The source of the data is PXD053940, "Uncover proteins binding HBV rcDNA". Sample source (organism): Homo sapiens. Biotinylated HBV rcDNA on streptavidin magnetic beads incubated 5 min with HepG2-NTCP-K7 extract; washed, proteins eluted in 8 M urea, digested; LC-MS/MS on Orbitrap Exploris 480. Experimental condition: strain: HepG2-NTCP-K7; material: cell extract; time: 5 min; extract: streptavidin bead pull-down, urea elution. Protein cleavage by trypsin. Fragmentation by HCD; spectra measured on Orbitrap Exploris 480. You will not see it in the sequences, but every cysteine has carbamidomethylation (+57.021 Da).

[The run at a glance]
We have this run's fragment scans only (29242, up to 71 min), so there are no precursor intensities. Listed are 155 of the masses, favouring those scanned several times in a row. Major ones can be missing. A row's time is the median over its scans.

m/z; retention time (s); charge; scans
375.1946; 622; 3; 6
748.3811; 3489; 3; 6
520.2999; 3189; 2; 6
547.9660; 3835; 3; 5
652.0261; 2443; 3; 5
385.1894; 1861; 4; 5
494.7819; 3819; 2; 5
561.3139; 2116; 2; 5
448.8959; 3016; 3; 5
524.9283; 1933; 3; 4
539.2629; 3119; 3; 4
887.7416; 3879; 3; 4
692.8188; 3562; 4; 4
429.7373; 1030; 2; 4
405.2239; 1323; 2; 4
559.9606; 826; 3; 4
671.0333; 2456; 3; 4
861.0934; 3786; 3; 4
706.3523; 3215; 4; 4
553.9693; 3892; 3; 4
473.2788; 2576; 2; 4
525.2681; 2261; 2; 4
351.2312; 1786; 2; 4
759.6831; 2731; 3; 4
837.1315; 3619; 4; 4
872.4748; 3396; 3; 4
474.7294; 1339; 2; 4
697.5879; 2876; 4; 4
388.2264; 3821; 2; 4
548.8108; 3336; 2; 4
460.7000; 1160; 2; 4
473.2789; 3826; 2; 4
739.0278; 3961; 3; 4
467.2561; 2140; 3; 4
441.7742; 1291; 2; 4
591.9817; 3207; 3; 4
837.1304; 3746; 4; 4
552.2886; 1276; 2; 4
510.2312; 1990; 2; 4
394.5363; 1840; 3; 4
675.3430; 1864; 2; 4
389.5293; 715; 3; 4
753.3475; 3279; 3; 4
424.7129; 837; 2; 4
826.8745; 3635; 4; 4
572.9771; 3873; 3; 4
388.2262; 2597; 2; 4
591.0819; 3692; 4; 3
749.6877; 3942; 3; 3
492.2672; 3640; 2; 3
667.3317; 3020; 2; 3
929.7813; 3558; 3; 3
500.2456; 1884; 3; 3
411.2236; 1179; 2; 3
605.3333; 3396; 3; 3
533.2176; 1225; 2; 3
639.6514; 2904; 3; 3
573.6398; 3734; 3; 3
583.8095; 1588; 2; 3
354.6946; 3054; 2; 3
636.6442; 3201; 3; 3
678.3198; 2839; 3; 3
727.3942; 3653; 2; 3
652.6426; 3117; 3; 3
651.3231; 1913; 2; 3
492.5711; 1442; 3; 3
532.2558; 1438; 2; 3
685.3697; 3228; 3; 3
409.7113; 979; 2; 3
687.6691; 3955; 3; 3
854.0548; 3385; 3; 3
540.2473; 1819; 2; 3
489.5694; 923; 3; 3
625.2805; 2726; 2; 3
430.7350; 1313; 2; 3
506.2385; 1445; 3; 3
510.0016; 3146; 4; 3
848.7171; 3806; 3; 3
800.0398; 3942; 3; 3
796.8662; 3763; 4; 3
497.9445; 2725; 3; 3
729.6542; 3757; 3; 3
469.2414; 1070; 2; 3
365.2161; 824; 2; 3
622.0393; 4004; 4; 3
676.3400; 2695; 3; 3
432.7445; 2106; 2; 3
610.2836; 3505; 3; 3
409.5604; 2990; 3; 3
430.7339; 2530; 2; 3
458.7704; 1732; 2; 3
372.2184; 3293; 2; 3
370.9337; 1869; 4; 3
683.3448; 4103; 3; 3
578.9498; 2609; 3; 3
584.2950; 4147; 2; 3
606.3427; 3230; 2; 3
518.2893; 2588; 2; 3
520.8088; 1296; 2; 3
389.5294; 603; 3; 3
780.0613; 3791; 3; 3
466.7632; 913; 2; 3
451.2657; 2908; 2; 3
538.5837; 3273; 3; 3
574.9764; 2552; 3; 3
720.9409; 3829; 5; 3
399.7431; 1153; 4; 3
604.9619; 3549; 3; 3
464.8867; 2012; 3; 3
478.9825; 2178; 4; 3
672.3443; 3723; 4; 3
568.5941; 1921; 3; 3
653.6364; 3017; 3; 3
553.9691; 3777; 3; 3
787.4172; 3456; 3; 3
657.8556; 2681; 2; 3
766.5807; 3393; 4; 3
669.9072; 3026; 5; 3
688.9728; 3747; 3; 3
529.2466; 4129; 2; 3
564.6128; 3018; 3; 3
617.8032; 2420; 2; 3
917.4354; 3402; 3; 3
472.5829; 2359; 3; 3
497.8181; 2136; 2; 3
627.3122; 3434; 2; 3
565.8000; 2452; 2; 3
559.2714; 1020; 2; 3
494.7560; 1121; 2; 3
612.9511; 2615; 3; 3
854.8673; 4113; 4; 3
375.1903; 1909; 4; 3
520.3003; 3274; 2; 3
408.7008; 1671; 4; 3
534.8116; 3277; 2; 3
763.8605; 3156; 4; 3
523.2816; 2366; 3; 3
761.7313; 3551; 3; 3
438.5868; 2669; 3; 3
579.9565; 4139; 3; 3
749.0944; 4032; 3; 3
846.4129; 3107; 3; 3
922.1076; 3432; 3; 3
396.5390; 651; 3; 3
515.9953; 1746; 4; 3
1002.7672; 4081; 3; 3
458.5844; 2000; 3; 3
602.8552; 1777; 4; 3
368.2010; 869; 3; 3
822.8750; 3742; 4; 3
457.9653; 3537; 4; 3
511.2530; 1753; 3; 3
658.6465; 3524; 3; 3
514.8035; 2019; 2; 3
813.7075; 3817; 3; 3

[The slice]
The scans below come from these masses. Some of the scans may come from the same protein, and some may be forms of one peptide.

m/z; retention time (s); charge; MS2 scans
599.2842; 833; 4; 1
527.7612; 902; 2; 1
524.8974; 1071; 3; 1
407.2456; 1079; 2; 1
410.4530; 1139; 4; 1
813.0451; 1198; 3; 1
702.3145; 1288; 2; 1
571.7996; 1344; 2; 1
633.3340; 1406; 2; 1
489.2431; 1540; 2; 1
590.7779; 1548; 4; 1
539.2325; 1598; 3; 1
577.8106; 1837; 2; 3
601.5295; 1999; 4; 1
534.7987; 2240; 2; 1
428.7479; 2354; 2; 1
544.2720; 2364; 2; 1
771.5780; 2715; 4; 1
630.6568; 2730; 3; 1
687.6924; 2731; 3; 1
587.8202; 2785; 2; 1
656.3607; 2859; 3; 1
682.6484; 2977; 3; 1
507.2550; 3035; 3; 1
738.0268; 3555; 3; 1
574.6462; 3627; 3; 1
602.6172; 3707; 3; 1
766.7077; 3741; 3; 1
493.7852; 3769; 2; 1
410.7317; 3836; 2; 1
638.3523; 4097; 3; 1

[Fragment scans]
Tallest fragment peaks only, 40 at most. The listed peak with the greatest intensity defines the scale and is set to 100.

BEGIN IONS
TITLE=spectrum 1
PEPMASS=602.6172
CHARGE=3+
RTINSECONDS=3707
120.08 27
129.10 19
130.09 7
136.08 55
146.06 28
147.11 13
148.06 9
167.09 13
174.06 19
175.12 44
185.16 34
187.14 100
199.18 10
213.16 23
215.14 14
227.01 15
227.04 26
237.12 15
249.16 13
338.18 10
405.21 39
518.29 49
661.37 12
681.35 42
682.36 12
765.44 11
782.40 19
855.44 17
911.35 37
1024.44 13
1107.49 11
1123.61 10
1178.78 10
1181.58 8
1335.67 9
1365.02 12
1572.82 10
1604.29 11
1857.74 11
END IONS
Annotated peaks:
  175.12 y1 +R
  405.21 y3 +TE
  518.29 y4 +I
  681.35 y5 +Y
  782.40 y6 +T
  1123.61 y9 +LDL
  174.06 b1 +[+42.0106]-M
  911.35 b8
  1024.44 b9 +L
  1107.49 b10-H2O
  146.06 a1
  187.14 int(LT-CO)
  215.14 int(LT)
  136.08 Y immonium
Top candidate: [+42.0106]-MEEGHGLDLTYITER
Reliability: 0.99
Other possibilities: none close
Source protein: Tensin-3 (TNS3, Q68CZ2)

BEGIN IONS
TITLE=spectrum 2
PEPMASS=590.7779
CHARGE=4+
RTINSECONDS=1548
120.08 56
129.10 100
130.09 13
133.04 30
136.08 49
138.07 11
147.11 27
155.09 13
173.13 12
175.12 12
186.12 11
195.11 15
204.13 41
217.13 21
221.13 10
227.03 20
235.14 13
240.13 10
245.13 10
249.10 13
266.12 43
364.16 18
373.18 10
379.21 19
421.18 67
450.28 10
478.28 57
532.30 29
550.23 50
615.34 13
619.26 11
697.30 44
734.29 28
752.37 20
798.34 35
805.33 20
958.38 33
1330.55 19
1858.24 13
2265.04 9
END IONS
Annotated peaks:
  147.11 y1 +K
  204.13 y2 +G
  364.16 y3 +C
  421.18 y4 +G
  550.23 y5 +E
  697.30 y6 +F
  798.34 y7 +T
  958.38 y8 +C
  1330.55 y11 +PFQ
  266.12 b2 +HQ
  379.21 b3 +L
  478.28 b4 +V
  615.34 b5 +H
  129.10 y1-H2O
  130.09 y1-NH3
  186.12 y2-H2O
  249.10 b2-NH3
  450.28 a4
  217.13 int(PF-CO)
  245.13 int(PF)
  373.18 int(PFQ)
  120.08 F immonium
  133.04 C(cam) immonium
Top candidate: HQLVHTGEKPFQCTFEGCGK
Reliability: 0.99
Other possibilities: none close
Source protein: Transcriptional repressor protein YY1 (YY1, P25490) (or a close relative)

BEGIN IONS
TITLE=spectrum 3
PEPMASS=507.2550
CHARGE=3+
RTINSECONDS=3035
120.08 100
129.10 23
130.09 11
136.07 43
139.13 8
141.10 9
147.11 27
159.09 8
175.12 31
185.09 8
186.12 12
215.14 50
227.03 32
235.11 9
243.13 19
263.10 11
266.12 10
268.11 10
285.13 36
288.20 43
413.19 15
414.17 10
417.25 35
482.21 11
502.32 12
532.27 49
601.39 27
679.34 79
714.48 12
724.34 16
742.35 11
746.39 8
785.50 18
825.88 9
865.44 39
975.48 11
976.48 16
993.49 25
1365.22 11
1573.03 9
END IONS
Annotated peaks:
  175.12 y1 +R
  288.20 y2 +L
  417.25 y3 +E
  532.27 y4 +D
  679.34 y5 +F
  865.44 y7 +SV
  993.49 y8 +Q
  243.13 b2 +LE
  742.35 b6
  975.48 y8-H2O
  976.48 y8-NH3
  724.34 b6-H2O
  215.14 a2
  235.11 int(FD-CO)
  263.10 int(FD)
  285.13 int(FH)
  413.19 int(FHQ)
  414.17 int(EFH)
  120.08 F immonium
Top candidate: LEFHQSVFDELR
Reliability: 0.99
Other possibilities: none close
Source protein: Negative elongation factor B (NELFB, Q8WX92)

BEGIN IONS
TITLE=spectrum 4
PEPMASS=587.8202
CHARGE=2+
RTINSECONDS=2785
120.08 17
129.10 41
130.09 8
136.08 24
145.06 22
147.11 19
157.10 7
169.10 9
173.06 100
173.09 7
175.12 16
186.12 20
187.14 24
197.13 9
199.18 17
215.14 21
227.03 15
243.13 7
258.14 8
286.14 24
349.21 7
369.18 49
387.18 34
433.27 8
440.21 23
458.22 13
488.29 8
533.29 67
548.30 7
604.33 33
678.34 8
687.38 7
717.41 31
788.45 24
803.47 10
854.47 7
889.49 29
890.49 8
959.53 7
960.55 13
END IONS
Annotated peaks:
  147.11 y1 +K
  788.45 y7
  889.49 y8 +T
  173.06 b2 +GD
  286.14 b3 +L
  387.18 b4 +T
  129.10 y1-H2O
  130.09 y1-NH3
  369.18 b4-H2O
  145.06 a2
  258.14 a3
Top candidate: GDLTTAIDQIK
Reliability: 0.80
Other possibilities: GDLTATIDQIK, probability 0.10
These differ by one swap of neighbours.
Source protein: Epithelial cell-transforming sequence 2 oncogene-like (ECT2L, Q008S8), if the peptide is right

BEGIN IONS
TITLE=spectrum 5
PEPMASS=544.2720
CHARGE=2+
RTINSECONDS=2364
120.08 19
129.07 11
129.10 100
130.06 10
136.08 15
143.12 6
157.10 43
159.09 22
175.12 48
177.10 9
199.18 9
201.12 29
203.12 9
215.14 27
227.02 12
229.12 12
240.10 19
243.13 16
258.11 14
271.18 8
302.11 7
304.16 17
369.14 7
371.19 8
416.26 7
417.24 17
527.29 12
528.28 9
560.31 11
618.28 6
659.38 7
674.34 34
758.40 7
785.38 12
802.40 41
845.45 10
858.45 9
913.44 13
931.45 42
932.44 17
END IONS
Annotated peaks:
  175.12 y1 +R
  304.16 y2 +E
  417.24 y3 +L
  674.34 y5 +EQ
  802.40 y6 +Q
  931.45 y7 +E
  157.10 b1 +[+43.0058]-L
  527.29 y4-H2O
  528.28 y4-NH3
  785.38 y6-NH3
  129.10 a1
  215.14 int(LE-CO)
  240.10 int(EQ-H2O)
  243.13 int(LE)
  258.11 int(EQ)
  371.19 int(EQL)
Top candidate: [+43.0058]-LEQEQLER
Reliability: 0.90
Other possibilities: none close
Source protein: Protein enabled homolog (ENAH, Q8N8S7)

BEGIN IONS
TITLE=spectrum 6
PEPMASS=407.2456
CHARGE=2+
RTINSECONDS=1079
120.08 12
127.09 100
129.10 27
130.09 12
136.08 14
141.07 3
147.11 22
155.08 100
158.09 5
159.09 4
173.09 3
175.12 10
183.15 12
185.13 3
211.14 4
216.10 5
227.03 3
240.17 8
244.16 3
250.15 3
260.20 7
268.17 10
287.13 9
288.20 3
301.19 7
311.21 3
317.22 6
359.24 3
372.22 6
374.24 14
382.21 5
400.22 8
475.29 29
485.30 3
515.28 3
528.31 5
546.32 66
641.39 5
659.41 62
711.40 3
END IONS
Annotated peaks:
  147.11 y1 +K
  260.20 y2 +I
  317.22 y3 +G
  374.24 y4 +G
  475.29 y5 +T
  546.32 y6 +A
  659.41 y7 +L
  155.08 b2 +GP
  268.17 b3 +L
  129.10 y1-H2O
  130.09 y1-NH3
  528.31 y6-H2O
  641.39 y7-H2O
  250.15 b3-H2O
  127.09 a2
  240.17 a3
  173.09 int(AT)
  183.15 int(PL-CO)
  185.13 int(LA)
  211.14 int(PL)
  216.10 int(TGG)
  287.13 int(ATGG)
Top candidate: GPLATGGIK
Reliability: 0.99
Other possibilities: none close
Source protein: Translation machinery-associated protein 7B (TMA7B, A0A024R1R8) (or a close relative)

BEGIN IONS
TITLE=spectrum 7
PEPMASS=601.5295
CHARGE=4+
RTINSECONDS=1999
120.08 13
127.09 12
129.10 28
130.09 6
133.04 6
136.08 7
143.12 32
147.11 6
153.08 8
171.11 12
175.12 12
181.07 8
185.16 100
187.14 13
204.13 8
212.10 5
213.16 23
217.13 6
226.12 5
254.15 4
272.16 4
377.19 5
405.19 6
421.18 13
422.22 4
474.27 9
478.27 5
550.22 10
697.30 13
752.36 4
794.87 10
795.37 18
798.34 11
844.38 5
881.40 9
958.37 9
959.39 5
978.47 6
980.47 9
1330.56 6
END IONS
Against scan 2, the neutral mass is about 43.01 Da heavier. The peaks in common include scan 2's y1, y2, y4, y5, y6, y7, y8 and y11. Shifted by that mass: that scan's b3 to 422.22.
Annotated peaks:
  147.11 y1 +K
  204.13 y2 +G
  421.18 y4 +GC
  550.22 y5 +E
  697.30 y6 +F
  798.34 y7 +T
  958.37 y8 +C
  1330.56 y11 +PFQ
  181.07 b1 +[+43.0058]-H
  422.22 b3 +QL
  129.10 y1-H2O
  130.09 y1-NH3
  405.19 b3-NH3
  794.87 b13-NH3++
  153.08 a1
  478.27 int(QLVH)
  120.08 F immonium
  133.04 C(cam) immonium
  795.37 b13-NH3++ isotope
Top candidate: [+43.0058]-HQLVHTGEKPFQCTFEGCGK
Reliability: 0.85
Other possibilities: something else, probability 0.15
Source protein: Transcriptional repressor protein YY1 (YY1, P25490) (or a close relative)

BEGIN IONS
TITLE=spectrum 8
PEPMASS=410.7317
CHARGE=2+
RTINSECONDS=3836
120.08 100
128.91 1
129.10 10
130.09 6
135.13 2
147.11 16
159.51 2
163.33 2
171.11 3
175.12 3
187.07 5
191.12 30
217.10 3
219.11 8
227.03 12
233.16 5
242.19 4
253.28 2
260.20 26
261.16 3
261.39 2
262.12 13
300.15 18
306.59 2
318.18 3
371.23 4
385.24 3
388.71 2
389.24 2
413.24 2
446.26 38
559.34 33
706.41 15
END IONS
Annotated peaks:
  147.11 y1 +K
  260.20 y2 +L
  446.26 y4 +EG
  559.34 y5 +L
  262.12 b3 +FGG
  129.10 y1-H2O
  130.09 y1-NH3
  242.19 y2-H2O
  171.11 int(GL)
  187.07 int(EG)
  300.15 int(GLE)
  413.24 int(LEGL)
  120.08 F immonium
Top candidate: FGGLEGLK
Reliability: 0.30
Other possibilities: FGGLGELK, probability 0.10; something else, probability 0.60
These differ by one swap of neighbours.
Source protein: Protein tyrosine phosphatase domain-containing protein 1 (PTPDC1, A2A3K4), if the peptide is right

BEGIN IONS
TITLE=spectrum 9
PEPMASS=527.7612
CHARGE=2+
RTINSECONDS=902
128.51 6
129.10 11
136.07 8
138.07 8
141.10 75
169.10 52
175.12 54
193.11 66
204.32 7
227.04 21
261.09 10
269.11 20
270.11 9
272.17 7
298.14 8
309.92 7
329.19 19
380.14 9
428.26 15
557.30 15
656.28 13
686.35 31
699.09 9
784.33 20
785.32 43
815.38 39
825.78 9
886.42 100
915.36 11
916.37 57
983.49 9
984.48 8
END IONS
Annotated peaks:
  175.12 y1 +R
  272.17 y2 +P
  329.19 y3 +G
  428.26 y4 +V
  557.30 y5 +E
  686.35 y6 +E
  815.38 y7 +E
  886.42 y8 +A
  983.49 y9 +P
  169.10 b2 +AP
  141.10 a2
  298.14 int(PAE)
Top candidate: APAEEEVGPR
Reliability: 0.99
Other possibilities: none close
Source protein: Calmodulin-regulated spectrin-associated protein 3 (CAMSAP3, Q9P1Y5)

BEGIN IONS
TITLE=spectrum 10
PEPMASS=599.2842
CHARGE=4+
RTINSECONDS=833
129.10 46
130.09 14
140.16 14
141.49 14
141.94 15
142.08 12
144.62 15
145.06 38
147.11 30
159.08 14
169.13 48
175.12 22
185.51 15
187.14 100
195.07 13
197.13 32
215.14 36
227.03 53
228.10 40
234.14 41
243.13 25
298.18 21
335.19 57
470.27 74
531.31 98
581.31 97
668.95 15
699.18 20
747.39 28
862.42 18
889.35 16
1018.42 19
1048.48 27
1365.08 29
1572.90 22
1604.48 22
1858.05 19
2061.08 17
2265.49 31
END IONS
Annotated peaks:
  147.11 y1 +K
  234.14 y2 +S
  335.19 y3 +T
  531.31 y5 +PV
  747.39 y7 +SE
  862.42 y8 +D
  1048.48 y10 +GE
  145.06 b2 +GS
  129.10 y1-H2O
  130.09 y1-NH3
  228.10 b3-H2O
  298.18 int(PVT)
Top candidate: GSTIETEQKEDKGEDSEPVTSK
Reliability: 0.90
Other possibilities: none close
Source protein: Protein enabled homolog (ENAH, Q8N8S7)

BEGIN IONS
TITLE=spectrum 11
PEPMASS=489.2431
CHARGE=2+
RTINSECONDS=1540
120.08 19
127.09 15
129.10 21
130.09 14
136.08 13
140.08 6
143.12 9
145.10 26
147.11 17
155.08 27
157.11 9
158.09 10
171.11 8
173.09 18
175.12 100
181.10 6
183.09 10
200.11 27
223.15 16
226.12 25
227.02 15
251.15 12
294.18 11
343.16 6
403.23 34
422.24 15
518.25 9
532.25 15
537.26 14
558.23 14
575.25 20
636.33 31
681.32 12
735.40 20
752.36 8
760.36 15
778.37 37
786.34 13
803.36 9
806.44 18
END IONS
Annotated peaks:
  175.12 y1 +R
  403.23 y3 +LD
  518.25 y4 +D
  681.32 y5 +Y
  778.37 y6 +P
  200.11 b1 +[+43.0058]-R
  575.25 b4 +PYD
  803.36 b6 +LD
  157.11 y1-H2O
  158.09 y1-NH3
  760.36 y6-H2O
  558.23 b4-NH3
  786.34 b6-NH3
  136.08 Y immonium
Top candidate: [+43.0058]-RPYDLDR
Reliability: 0.90
Other possibilities: none close
Source protein: Scaffold attachment factor B1 (SAFB, Q15424) (or a close relative)

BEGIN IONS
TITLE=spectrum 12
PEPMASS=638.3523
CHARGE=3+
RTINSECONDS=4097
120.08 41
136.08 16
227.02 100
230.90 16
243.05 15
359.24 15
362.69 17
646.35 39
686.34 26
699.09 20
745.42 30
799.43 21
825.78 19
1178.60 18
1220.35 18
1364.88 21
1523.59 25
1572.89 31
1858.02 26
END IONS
Annotated peaks:
  646.35 y6
  745.42 y7 +V
  686.34 b7
  799.43 b8 +I
Top candidate: DKNSLGAILQQVANLNSK
Reliability: 0.60
Other possibilities: something else, probability 0.40
Source protein: RNA polymerase II elongation factor ELL2 (ELL2, O00472), if the peptide is right

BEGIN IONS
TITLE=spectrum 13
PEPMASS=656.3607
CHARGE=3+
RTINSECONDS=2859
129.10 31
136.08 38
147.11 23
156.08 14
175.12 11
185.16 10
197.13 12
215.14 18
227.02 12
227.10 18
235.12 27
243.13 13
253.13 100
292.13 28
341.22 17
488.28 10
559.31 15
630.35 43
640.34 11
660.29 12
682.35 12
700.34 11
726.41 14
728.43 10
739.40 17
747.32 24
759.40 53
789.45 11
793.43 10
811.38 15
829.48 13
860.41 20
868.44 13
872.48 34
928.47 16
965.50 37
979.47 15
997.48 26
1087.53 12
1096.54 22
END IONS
Annotated peaks:
  147.11 y1 +K
  640.34 y5
  739.40 y6 +V
  868.44 y7 +E
  965.50 y8 +P
  726.41 b7
  129.10 y1-H2O
  136.08 Y immonium
Top candidate: [+43.0058]-GISTKPVYIPEVELNHK
Reliability: 0.40
Other possibilities: something else, probability 0.60
Source protein: E3 ubiquitin/ISG15 ligase TRIM25 (TRIM25, Q14258), if the peptide is right

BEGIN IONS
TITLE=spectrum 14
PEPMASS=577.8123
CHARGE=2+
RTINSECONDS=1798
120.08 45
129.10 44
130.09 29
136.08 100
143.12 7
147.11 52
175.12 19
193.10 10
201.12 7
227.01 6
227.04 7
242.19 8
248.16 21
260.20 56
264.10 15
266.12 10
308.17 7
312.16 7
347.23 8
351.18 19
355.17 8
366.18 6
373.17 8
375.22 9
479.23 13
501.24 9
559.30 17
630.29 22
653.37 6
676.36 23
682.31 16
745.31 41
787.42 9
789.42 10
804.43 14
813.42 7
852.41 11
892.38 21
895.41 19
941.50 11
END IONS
Annotated peaks:
  147.11 y1 +K
  260.20 y2 +L
  375.22 y3 +D
  941.50 y8
  351.18 b3 +[+43.0058]-GIH
  479.23 b4 +Q
  129.10 y1-H2O
  130.09 y1-NH3
  242.19 y2-H2O
  787.42 y7-NH3
Top candidate: [+43.0058]-GIHQSTIDLK
Reliability: 0.85
Other possibilities: something else, probability 0.15
Source protein: E3 ubiquitin/ISG15 ligase TRIM25 (TRIM25, Q14258)

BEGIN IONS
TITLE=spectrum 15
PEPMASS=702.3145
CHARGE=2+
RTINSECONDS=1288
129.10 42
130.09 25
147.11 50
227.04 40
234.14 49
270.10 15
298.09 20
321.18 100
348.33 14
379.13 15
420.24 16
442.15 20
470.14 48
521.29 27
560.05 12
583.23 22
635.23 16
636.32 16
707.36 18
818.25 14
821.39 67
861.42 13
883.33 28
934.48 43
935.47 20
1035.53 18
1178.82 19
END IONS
Annotated peaks:
  147.11 y1 +K
  234.14 y2 +S
  321.18 y3 +S
  420.24 y4 +V
  521.29 y5 +T
  636.32 y6 +D
  707.36 y7 +A
  821.39 y8 +N
  934.48 y9 +L
  470.14 b3 +[+43.0058]-ECH
  583.23 b4 +L
  883.33 b7 +NAD
  129.10 y1-H2O
  130.09 y1-NH3
  442.15 a3
  298.09 int(CH)
Top candidate: [+43.0058]-ECHLNADTVSSK
Reliability: 0.90
Other possibilities: none close
Source protein: AP-2 complex subunit beta (AP2B1, P63010)

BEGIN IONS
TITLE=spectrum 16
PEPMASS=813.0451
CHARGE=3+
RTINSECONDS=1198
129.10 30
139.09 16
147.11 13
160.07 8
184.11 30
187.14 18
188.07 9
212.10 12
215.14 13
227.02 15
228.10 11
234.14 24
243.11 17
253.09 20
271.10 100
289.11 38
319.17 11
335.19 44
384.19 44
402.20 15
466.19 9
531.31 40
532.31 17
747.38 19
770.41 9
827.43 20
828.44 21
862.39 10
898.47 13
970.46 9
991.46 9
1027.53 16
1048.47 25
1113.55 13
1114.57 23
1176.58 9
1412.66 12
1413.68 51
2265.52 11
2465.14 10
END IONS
Compared with scan 10, this peptide measures about 43.01 Da heavier. The peaks in common include scan 10's y1, y2, y3, y5, y7 and y10. Shifted by that mass: scan 10's b2 to 188.07.
Annotated peaks:
  147.11 y1 +K
  234.14 y2 +S
  335.19 y3 +T
  531.31 y5 +PV
  747.38 y7 +SE
  991.46 y9 +ED
  1048.47 y10 +G
  1176.58 y11 +K
  188.07 b2 +[+43.0058]-GS
  289.11 b3 +T
  402.20 b4 +I
  129.10 y1-H2O
  271.10 b3-H2O
  384.19 b4-H2O
  160.07 a2
  187.14 int(TI-CO)
  215.14 int(TI)
Top candidate: [+43.0058]-GSTIETEQKEDKGEDSEPVTSK
Reliability: 0.90
Other possibilities: none close
Source protein: Protein enabled homolog (ENAH, Q8N8S7)

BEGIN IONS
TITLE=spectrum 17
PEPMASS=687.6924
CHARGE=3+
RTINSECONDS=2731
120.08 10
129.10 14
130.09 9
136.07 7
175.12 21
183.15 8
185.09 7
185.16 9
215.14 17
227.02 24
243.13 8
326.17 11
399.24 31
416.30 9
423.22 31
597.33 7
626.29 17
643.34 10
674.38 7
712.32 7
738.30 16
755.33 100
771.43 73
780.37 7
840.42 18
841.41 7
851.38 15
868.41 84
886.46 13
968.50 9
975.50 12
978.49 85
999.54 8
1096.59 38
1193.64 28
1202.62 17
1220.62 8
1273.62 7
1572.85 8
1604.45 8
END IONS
Annotated peaks:
  416.30 y3 +IRK
  674.38 y5 +EE
  771.43 y6 +P
  886.46 y7 +D
  999.54 y8 +L
  1096.59 y9 +P
  1193.64 y10 +P
  597.33 y10++
  626.29 b5
  755.33 b6 +E
  868.41 b7 +L
  129.10 y1-H2O
  130.09 y1-NH3
  738.30 b6-NH3
  851.38 b7-NH3
  1273.62 b11-NH3
  840.42 a7
  215.14 int(EL-CO)
  243.13 int(EL)
  326.17 int(PLD)
  399.24 int(EIR)
  423.22 int(PPLD)
Top candidate: [+43.0058]-RAPEEELPPLDPEEIRK
Reliability: 0.80
Other possibilities: something else, probability 0.20
Source protein: Isoform 2 of Ribonucleoprotein PTB-binding 1 (RAVER1, Q8IY67-2) (or a close relative), if the peptide is right

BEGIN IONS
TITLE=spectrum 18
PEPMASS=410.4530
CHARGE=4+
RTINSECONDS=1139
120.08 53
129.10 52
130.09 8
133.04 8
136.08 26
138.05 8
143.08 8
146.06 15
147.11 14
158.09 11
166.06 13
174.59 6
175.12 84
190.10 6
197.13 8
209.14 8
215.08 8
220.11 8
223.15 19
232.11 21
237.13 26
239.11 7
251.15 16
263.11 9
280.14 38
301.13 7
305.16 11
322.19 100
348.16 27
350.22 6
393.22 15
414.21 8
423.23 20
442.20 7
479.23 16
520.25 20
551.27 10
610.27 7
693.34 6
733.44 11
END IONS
Annotated peaks:
  175.12 y1 +R
  322.19 y2 +F
  423.23 y3 +T
  143.08 b1 +[+43.0058]-V
  280.14 b2 +H
  393.22 b3 +I
  158.09 y1-NH3
  305.16 y2-NH3
  520.25 y4-NH3
  223.15 int(HI-CO)
  239.11 int(HT)
  251.15 int(HI)
  301.13 int(YH)
  414.21 int(HIY)
  551.27 int(HIYH)
  120.08 F immonium
  136.08 Y immonium
Top candidate: [+43.0058]-VHIYHHTGNNTFR
Reliability: 0.85
Other possibilities: something else, probability 0.15
Source protein: Protein enabled homolog (ENAH, Q8N8S7)

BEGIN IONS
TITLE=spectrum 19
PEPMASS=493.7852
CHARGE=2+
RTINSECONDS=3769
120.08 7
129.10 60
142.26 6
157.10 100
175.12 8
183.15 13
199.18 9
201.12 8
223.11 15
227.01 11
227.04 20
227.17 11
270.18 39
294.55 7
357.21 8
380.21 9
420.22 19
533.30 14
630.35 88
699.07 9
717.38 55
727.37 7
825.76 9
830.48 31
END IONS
Annotated peaks:
  175.12 y1 +R
  420.22 y4 +SSA
  533.30 y5 +L
  630.35 y6 +P
  717.38 y7 +S
  830.48 y8 +L
  157.10 b1 +[+43.0058]-L
  270.18 b2 +L
  357.21 b3 +S
  129.10 a1
  201.12 int(LS)
Top candidate: [+43.0058]-LLSPLSSAR
Reliability: 0.85
Other possibilities: something else, probability 0.15
Source protein: Isoform 2 of Ribonucleoprotein PTB-binding 1 (RAVER1, Q8IY67-2)

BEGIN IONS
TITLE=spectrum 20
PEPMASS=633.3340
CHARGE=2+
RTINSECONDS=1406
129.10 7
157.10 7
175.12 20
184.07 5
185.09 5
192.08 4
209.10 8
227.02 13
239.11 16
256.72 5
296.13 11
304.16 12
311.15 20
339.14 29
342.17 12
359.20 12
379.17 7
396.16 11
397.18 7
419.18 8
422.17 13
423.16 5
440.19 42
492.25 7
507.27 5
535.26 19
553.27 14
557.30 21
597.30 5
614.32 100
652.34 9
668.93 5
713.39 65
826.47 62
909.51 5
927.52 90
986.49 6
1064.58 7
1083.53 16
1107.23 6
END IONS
Annotated peaks:
  175.12 y1 +R
  359.20 y3 +PS
  557.30 y5 +PT
  614.32 y6 +G
  713.39 y7 +V
  826.47 y8 +L
  927.52 y9 +T
  1064.58 y10 +H
  339.14 b3 +[+43.0058]-SAH
  440.19 b4 +T
  553.27 b5 +L
  652.34 b6 +V
  342.17 y3-NH3
  597.30 y6-NH3
  909.51 y9-H2O
  184.07 b2-H2O
  422.17 b4-H2O
  535.26 b5-H2O
  311.15 a3
  129.10 int(VG-CO)
  157.10 int(VG)
  185.09 int(PS)
  209.10 int(AH)
  239.11 int(HT)
Top candidate: [+43.0058]-SAHTLVGPTPSR
Reliability: 0.90
Other possibilities: none close
Source protein: Isoform 3 of Treacle protein (TCOF1, Q13428-3)

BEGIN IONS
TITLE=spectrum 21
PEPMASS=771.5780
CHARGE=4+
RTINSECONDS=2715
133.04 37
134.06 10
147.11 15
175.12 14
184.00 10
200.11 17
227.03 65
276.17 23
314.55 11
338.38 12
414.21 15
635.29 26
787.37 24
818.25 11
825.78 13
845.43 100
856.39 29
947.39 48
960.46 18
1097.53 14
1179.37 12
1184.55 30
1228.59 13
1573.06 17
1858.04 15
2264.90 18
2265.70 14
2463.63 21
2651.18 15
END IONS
Annotated peaks:
  175.12 y1 +R
  276.17 y2 +T
  635.29 y5 +TEE
  845.43 y7 +PL
  960.46 y8 +D
  1097.53 y9 +H
  1184.55 y10 +S
  414.21 b3 +LYH
  787.37 b7
  947.39 b8 +C
  133.04 C(cam) immonium
Top candidate: LYHTTGNCINGDDCMFSHDPLTEETR
Reliability: 0.90
Other possibilities: none close
Source protein: Zinc finger CCCH domain-containing protein 4 (ZC3H4, Q9UPT8)

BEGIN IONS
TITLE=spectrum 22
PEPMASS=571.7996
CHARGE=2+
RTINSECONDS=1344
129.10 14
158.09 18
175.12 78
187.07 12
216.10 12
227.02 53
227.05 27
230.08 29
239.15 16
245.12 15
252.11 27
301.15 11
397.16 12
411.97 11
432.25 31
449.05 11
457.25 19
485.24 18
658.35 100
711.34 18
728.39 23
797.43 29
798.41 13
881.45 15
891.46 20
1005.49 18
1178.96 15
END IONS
Annotated peaks:
  175.12 y1 +R
  432.25 y4 +LGS
  658.35 y6 +PE
  230.08 b2 +[+43.0058]-GE
  485.24 b4 +VR
  711.34 b6 +PE
  881.45 b8 +LG
  158.09 y1-NH3
  245.12 y2-NH3
  797.43 y7-NH3
  301.15 a3
  457.25 a4
Top candidate: [+43.0058]-GEVRPELGSR
Reliability: 0.85
Other possibilities: something else, probability 0.15
Source protein: Multifunctional protein CAD (CAD, P27708)

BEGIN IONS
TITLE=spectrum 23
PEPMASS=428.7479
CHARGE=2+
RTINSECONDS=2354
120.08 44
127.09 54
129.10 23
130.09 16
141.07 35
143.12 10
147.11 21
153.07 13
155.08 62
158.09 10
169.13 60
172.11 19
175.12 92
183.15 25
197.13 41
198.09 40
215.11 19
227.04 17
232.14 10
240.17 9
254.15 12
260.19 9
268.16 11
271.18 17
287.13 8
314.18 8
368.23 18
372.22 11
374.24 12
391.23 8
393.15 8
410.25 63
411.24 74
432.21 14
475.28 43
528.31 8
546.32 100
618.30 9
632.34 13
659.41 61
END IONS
Compared with scan 6, this peptide measures about 43.00 Da heavier. Recurring here: scan 6's y1, y2, y4, y5, y6 and y7. Shifted by that mass: scan 6's b2 to 198.09.
Annotated peaks:
  147.11 y1 +K
  260.19 y2 +I
  374.24 y4 +GG
  475.28 y5 +T
  546.32 y6 +A
  659.41 y7 +L
  198.09 b2 +[+43.0058]-GP
  129.10 y1-H2O
  130.09 y1-NH3
  528.31 y6-H2O
  287.13 int(ATGG)
Top candidate: [+43.0058]-GPLATGGIK
Reliability: 0.80
Other possibilities: something else, probability 0.20
Source protein: Translation machinery-associated protein 7B (TMA7B, A0A024R1R8) (or a close relative), if the peptide is right

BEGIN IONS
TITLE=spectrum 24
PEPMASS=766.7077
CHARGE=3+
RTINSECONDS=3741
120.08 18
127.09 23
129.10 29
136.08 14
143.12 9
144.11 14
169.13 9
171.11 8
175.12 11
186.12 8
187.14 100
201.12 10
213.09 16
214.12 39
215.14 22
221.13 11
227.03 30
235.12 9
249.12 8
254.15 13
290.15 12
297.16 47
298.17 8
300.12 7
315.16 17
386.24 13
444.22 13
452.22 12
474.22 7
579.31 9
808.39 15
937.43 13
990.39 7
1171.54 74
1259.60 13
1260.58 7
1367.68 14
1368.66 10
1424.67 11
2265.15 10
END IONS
Annotated peaks:
  175.12 y1 +R
  452.22 y3 +YN
  808.39 y7
  937.43 y8 +E
  1171.54 y10 +PH
  1367.68 y12 +PV
  1424.67 y13 +G
  214.12 b2 +[+43.0058]-AV
  315.16 b3 +T
  297.16 b3-H2O
  444.22 b4-H2O
  186.12 a2
  143.12 int(LG-CO)
  171.11 int(LG)
  201.12 int(VT)
  213.09 int(PD)
  221.13 int(TF-CO)
  249.12 int(TF)
  254.15 int(GPV)
  300.12 int(SPD)
  579.31 int(PDLGPV)
  120.08 F immonium
  136.08 Y immonium
Top candidate: [+43.0058]-AVTFSPDLGPVPHEGLGEYNR
Reliability: 0.40
Other possibilities: something else, probability 0.60
Source protein: Calmodulin-regulated spectrin-associated protein 3 (CAMSAP3, Q9P1Y5), if the peptide is right

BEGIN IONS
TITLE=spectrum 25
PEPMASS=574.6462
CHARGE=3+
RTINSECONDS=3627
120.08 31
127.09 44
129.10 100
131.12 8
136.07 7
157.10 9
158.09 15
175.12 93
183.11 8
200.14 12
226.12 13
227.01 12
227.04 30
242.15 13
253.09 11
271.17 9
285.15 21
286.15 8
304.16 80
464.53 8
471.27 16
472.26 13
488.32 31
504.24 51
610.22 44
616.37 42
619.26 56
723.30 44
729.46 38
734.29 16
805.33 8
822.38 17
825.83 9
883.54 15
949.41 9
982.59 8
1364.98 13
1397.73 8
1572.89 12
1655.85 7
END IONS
Annotated peaks: none made
Top candidate: unassigned

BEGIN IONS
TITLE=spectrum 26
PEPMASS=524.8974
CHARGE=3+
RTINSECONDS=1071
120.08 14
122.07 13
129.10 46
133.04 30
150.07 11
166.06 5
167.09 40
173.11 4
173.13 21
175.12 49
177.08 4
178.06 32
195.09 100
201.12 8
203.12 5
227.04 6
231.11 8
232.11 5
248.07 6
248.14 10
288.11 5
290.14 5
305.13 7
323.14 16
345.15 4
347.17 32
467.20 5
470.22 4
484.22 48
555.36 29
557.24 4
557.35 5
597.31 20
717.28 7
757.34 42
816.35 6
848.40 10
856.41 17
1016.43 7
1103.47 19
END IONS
Annotated peaks:
  175.12 y1 +R
  290.14 y2 +D
  347.17 y3 +G
  484.22 y4 +H
  597.31 y5 +L
  757.34 y6 +C
  856.41 y7 +V
  1016.43 y8 +C
  1103.47 y9 +S
  195.09 b2 +GH
  323.14 b3 +Q
  470.22 b4 +F
  557.24 b5 +S
  717.28 b6 +C
  816.35 b7 +V
  467.20 y4-NH3
  177.08 b2-H2O
  305.13 b3-H2O
  167.09 a2
  248.07 int(SC)
  120.08 F immonium
  133.04 C(cam) immonium
Top candidate: GHQFSCVCLHGDR
Reliability: 0.99
Other possibilities: none close
Source protein: ATP-dependent RNA helicase DDX1 (DDX1, Q92499)

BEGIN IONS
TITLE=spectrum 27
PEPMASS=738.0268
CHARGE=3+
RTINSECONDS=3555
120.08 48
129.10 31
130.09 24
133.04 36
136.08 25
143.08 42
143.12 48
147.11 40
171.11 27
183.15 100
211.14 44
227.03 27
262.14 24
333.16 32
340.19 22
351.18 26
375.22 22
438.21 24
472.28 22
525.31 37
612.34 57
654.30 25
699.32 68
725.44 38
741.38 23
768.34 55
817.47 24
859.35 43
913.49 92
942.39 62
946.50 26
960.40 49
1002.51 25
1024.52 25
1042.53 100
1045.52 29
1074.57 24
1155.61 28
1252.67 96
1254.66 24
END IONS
Annotated peaks:
  147.11 y1 +K
  525.31 y4 +HQL
  612.34 y5 +S
  913.49 y8 +GML
  1042.53 y9 +E
  1155.61 y10 +I
  1252.67 y11 +P
  143.08 b1 +[+43.0058]-V
  351.18 b3 +AH
  438.21 b4 +S
  699.32 b6 +FN
  859.35 b7 +C
  960.40 b8 +T
  129.10 y1-H2O
  130.09 y1-NH3
  1024.52 y9-H2O
  942.39 b8-H2O
  183.15 int(PI-CO)
  211.14 int(PI)
  120.08 F immonium
  133.04 C(cam) immonium
Top candidate: [+43.0058]-VAHSFNCTPIEGMLSHQLK
Reliability: 0.85
Other possibilities: something else, probability 0.15
Source protein: Proliferation-associated protein 2G4 (PA2G4, Q9UQ80)

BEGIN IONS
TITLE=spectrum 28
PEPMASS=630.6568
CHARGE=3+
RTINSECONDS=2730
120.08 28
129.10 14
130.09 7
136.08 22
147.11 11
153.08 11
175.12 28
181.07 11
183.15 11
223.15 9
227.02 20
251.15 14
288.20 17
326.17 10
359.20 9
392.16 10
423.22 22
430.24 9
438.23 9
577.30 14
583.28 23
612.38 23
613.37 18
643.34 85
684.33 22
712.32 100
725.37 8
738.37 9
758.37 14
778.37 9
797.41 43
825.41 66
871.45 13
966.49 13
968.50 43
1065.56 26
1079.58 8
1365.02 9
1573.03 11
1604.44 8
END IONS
Annotated peaks:
  175.12 y1 +R
  288.20 y2 +I
  643.34 y5 +PEE
  758.37 y6 +D
  871.45 y7 +L
  968.50 y8 +P
  1065.56 y9 +P
  583.28 b5
  712.32 b6 +E
  825.41 b7 +L
  684.33 a6
  797.41 a7
  326.17 int(PLD)
  423.22 int(PPLD)
Top candidate: RAPEEELPPLDPEEIR
Reliability: 0.99
Other possibilities: none close
Source protein: Isoform 2 of Ribonucleoprotein PTB-binding 1 (RAVER1, Q8IY67-2) (or a close relative)

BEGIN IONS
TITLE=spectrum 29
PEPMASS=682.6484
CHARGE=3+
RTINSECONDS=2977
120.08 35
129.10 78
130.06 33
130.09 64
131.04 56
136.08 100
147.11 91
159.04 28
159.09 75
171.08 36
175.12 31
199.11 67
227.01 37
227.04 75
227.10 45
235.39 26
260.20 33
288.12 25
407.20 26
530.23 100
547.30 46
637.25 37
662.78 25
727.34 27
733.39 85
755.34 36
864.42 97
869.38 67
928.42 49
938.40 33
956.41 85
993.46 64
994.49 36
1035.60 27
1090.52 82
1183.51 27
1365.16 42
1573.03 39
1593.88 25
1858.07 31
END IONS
Annotated peaks:
  147.11 y1 +K
  260.20 y2 +I
  547.30 y5 +SEA
  733.39 y6 +W
  864.42 y7 +M
  993.46 y8 +E
  1090.52 y9 +P
  159.04 b1 +[+43.0058]-D
  530.23 b4 +NTR
  755.34 b7 +PGA
  869.38 b8 +N
  956.41 b9 +S
  129.10 y1-H2O
  130.09 y1-NH3
  938.40 b9-H2O
  131.04 a1
  928.42 a9
  199.11 int(PE-CO)
  227.10 int(PE)
  288.12 int(SEA)
  159.09 W immonium
Top candidate: [+43.0058]-DNTRPGANSPEMWSEAIK
Reliability: 0.90
Other possibilities: none close
Source protein: ATP-dependent RNA helicase DDX1 (DDX1, Q92499)

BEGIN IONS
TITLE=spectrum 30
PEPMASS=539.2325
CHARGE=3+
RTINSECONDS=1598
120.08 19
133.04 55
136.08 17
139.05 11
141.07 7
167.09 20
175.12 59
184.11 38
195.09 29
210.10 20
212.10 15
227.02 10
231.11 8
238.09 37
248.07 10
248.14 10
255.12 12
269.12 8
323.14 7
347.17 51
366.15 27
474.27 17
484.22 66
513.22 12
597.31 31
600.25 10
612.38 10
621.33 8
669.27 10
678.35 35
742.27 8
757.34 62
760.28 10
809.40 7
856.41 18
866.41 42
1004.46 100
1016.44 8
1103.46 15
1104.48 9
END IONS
Compared with scan 26, the neutral mass is about 43.01 Da heavier. Shared peaks include scan 26's y1, y3, y4, y5, y6, y7, y8 and y9. Shifted by that mass: scan 26's b2 to 238.09, b3 to 366.15, b4 to 513.22, b5 to 600.25, b6 to 760.28.
Annotated peaks:
  175.12 y1 +R
  347.17 y3 +GD
  484.22 y4 +H
  597.31 y5 +L
  757.34 y6 +C
  856.41 y7 +V
  1016.44 y8 +C
  1103.46 y9 +S
  238.09 b2 +[+43.0058]-GH
  366.15 b3 +Q
  513.22 b4 +F
  600.25 b5 +S
  760.28 b6 +C
  742.27 b6-H2O
  210.10 a2
  167.09 int(HG-CO)
  195.09 int(HG)
  248.07 int(SC)
  120.08 F immonium
  133.04 C(cam) immonium
Top candidate: [+43.0058]-GHQFSCVCLHGDR
Reliability: 0.85
Other possibilities: something else, probability 0.15
Source protein: ATP-dependent RNA helicase DDX1 (DDX1, Q92499)

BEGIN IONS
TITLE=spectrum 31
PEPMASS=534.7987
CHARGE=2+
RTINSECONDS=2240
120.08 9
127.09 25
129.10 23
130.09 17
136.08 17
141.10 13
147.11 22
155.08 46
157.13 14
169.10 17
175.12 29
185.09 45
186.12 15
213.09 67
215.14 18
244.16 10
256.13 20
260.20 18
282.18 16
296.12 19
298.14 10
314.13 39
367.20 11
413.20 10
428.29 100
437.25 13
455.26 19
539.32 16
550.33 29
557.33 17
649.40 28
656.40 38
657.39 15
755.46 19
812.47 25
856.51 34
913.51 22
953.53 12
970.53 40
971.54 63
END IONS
Annotated peaks:
  175.12 y1 +R
  437.25 y3 +YV
  550.33 y4 +I
  649.40 y5 +V
  812.47 y6 +Y
  913.51 y7 +T
  970.53 y8 +G
  155.08 b2 +PG
  256.13 b3 +T
  127.09 a2
  136.08 Y immonium
  971.54 y8 isotope
Top candidate: PGTYVIYVR as its M+1 isotope
Reliability: 0.90
Other possibilities: none close

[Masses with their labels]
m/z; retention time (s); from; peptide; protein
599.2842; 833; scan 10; GSTIETEQKEDKGEDSEPVTSK; ENAH
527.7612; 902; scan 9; APAEEEVGPR; CAMSAP3
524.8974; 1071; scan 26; GHQFSCVCLHGDR; DDX1
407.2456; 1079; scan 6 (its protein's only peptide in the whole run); GPLATGGIK; TMA7B (or a close relative) (rests on one peptide)
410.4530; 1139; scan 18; [+43.0058]-VHIYHHTGNNTFR; ENAH
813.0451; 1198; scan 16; [+43.0058]-GSTIETEQKEDKGEDSEPVTSK; ENAH
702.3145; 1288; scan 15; [+43.0058]-ECHLNADTVSSK; AP2B1
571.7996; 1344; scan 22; [+43.0058]-GEVRPELGSR; CAD
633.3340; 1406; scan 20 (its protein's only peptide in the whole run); [+43.0058]-SAHTLVGPTPSR; TCOF1 (rests on one peptide)
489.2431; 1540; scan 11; [+43.0058]-RPYDLDR; SAFB (or a close relative)
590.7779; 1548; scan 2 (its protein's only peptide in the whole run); HQLVHTGEKPFQCTFEGCGK; YY1 (or a close relative) (rests on one peptide)
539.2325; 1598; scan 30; [+43.0058]-GHQFSCVCLHGDR; DDX1
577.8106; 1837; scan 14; [+43.0058]-GIHQSTIDLK; TRIM25
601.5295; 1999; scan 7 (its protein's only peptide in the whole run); [+43.0058]-HQLVHTGEKPFQCTFEGCGK; YY1 (or a close relative) (rests on one peptide)
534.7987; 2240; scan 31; PGTYVIYVR as its M+1 isotope; -
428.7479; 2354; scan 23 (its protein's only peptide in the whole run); [+43.0058]-GPLATGGIK (uncertain); TMA7B (or a close relative), if the peptide is right (rests on one peptide)
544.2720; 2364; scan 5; [+43.0058]-LEQEQLER; ENAH
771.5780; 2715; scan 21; LYHTTGNCINGDDCMFSHDPLTEETR; ZC3H4
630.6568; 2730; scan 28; RAPEEELPPLDPEEIR; RAVER1 (or a close relative)
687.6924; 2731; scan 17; [+43.0058]-RAPEEELPPLDPEEIRK (uncertain); RAVER1 (or a close relative), if the peptide is right
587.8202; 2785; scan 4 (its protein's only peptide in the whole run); GDLTTAIDQIK (uncertain); ECT2L, if the peptide is right (rests on one peptide)
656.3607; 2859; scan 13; [+43.0058]-GISTKPVYIPEVELNHK (only a guess); TRIM25, if the peptide is right
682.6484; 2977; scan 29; [+43.0058]-DNTRPGANSPEMWSEAIK; DDX1
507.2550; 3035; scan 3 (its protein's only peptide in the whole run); LEFHQSVFDELR; NELFB (rests on one peptide)
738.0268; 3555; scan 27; [+43.0058]-VAHSFNCTPIEGMLSHQLK; PA2G4
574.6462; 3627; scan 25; unknown; -
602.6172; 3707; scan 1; [+42.0106]-MEEGHGLDLTYITER; TNS3
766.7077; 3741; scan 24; [+43.0058]-AVTFSPDLGPVPHEGLGEYNR (only a guess); CAMSAP3, if the peptide is right
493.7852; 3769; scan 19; [+43.0058]-LLSPLSSAR; RAVER1
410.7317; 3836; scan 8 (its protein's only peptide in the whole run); FGGLEGLK (only a guess); PTPDC1, if the peptide is right (rests on one peptide)
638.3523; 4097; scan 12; DKNSLGAILQQVANLNSK (uncertain); ELL2, if the peptide is right

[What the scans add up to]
- Scans 5, 10, 16 and 18: 3 peptides of Protein enabled homolog (ENAH, Q8N8S7). These scans cover residues 35-47, 186-193 and 462-483 of its 591 residues.
- Scans 19 and 28: 2 peptides of Isoform 2 of Ribonucleoprotein PTB-binding 1 (RAVER1, Q8IY67-2). These scans cover residues 30-45 and 565-573 of its 739 residues. 1 of the peptides could also come from a close relative. Scan 17 may belong here too.
- Scans 26, 29 and 30: 2 peptides of ATP-dependent RNA helicase DDX1 (DDX1, Q92499). These scans cover residues 473-490 and 537-549 of its 740 residues.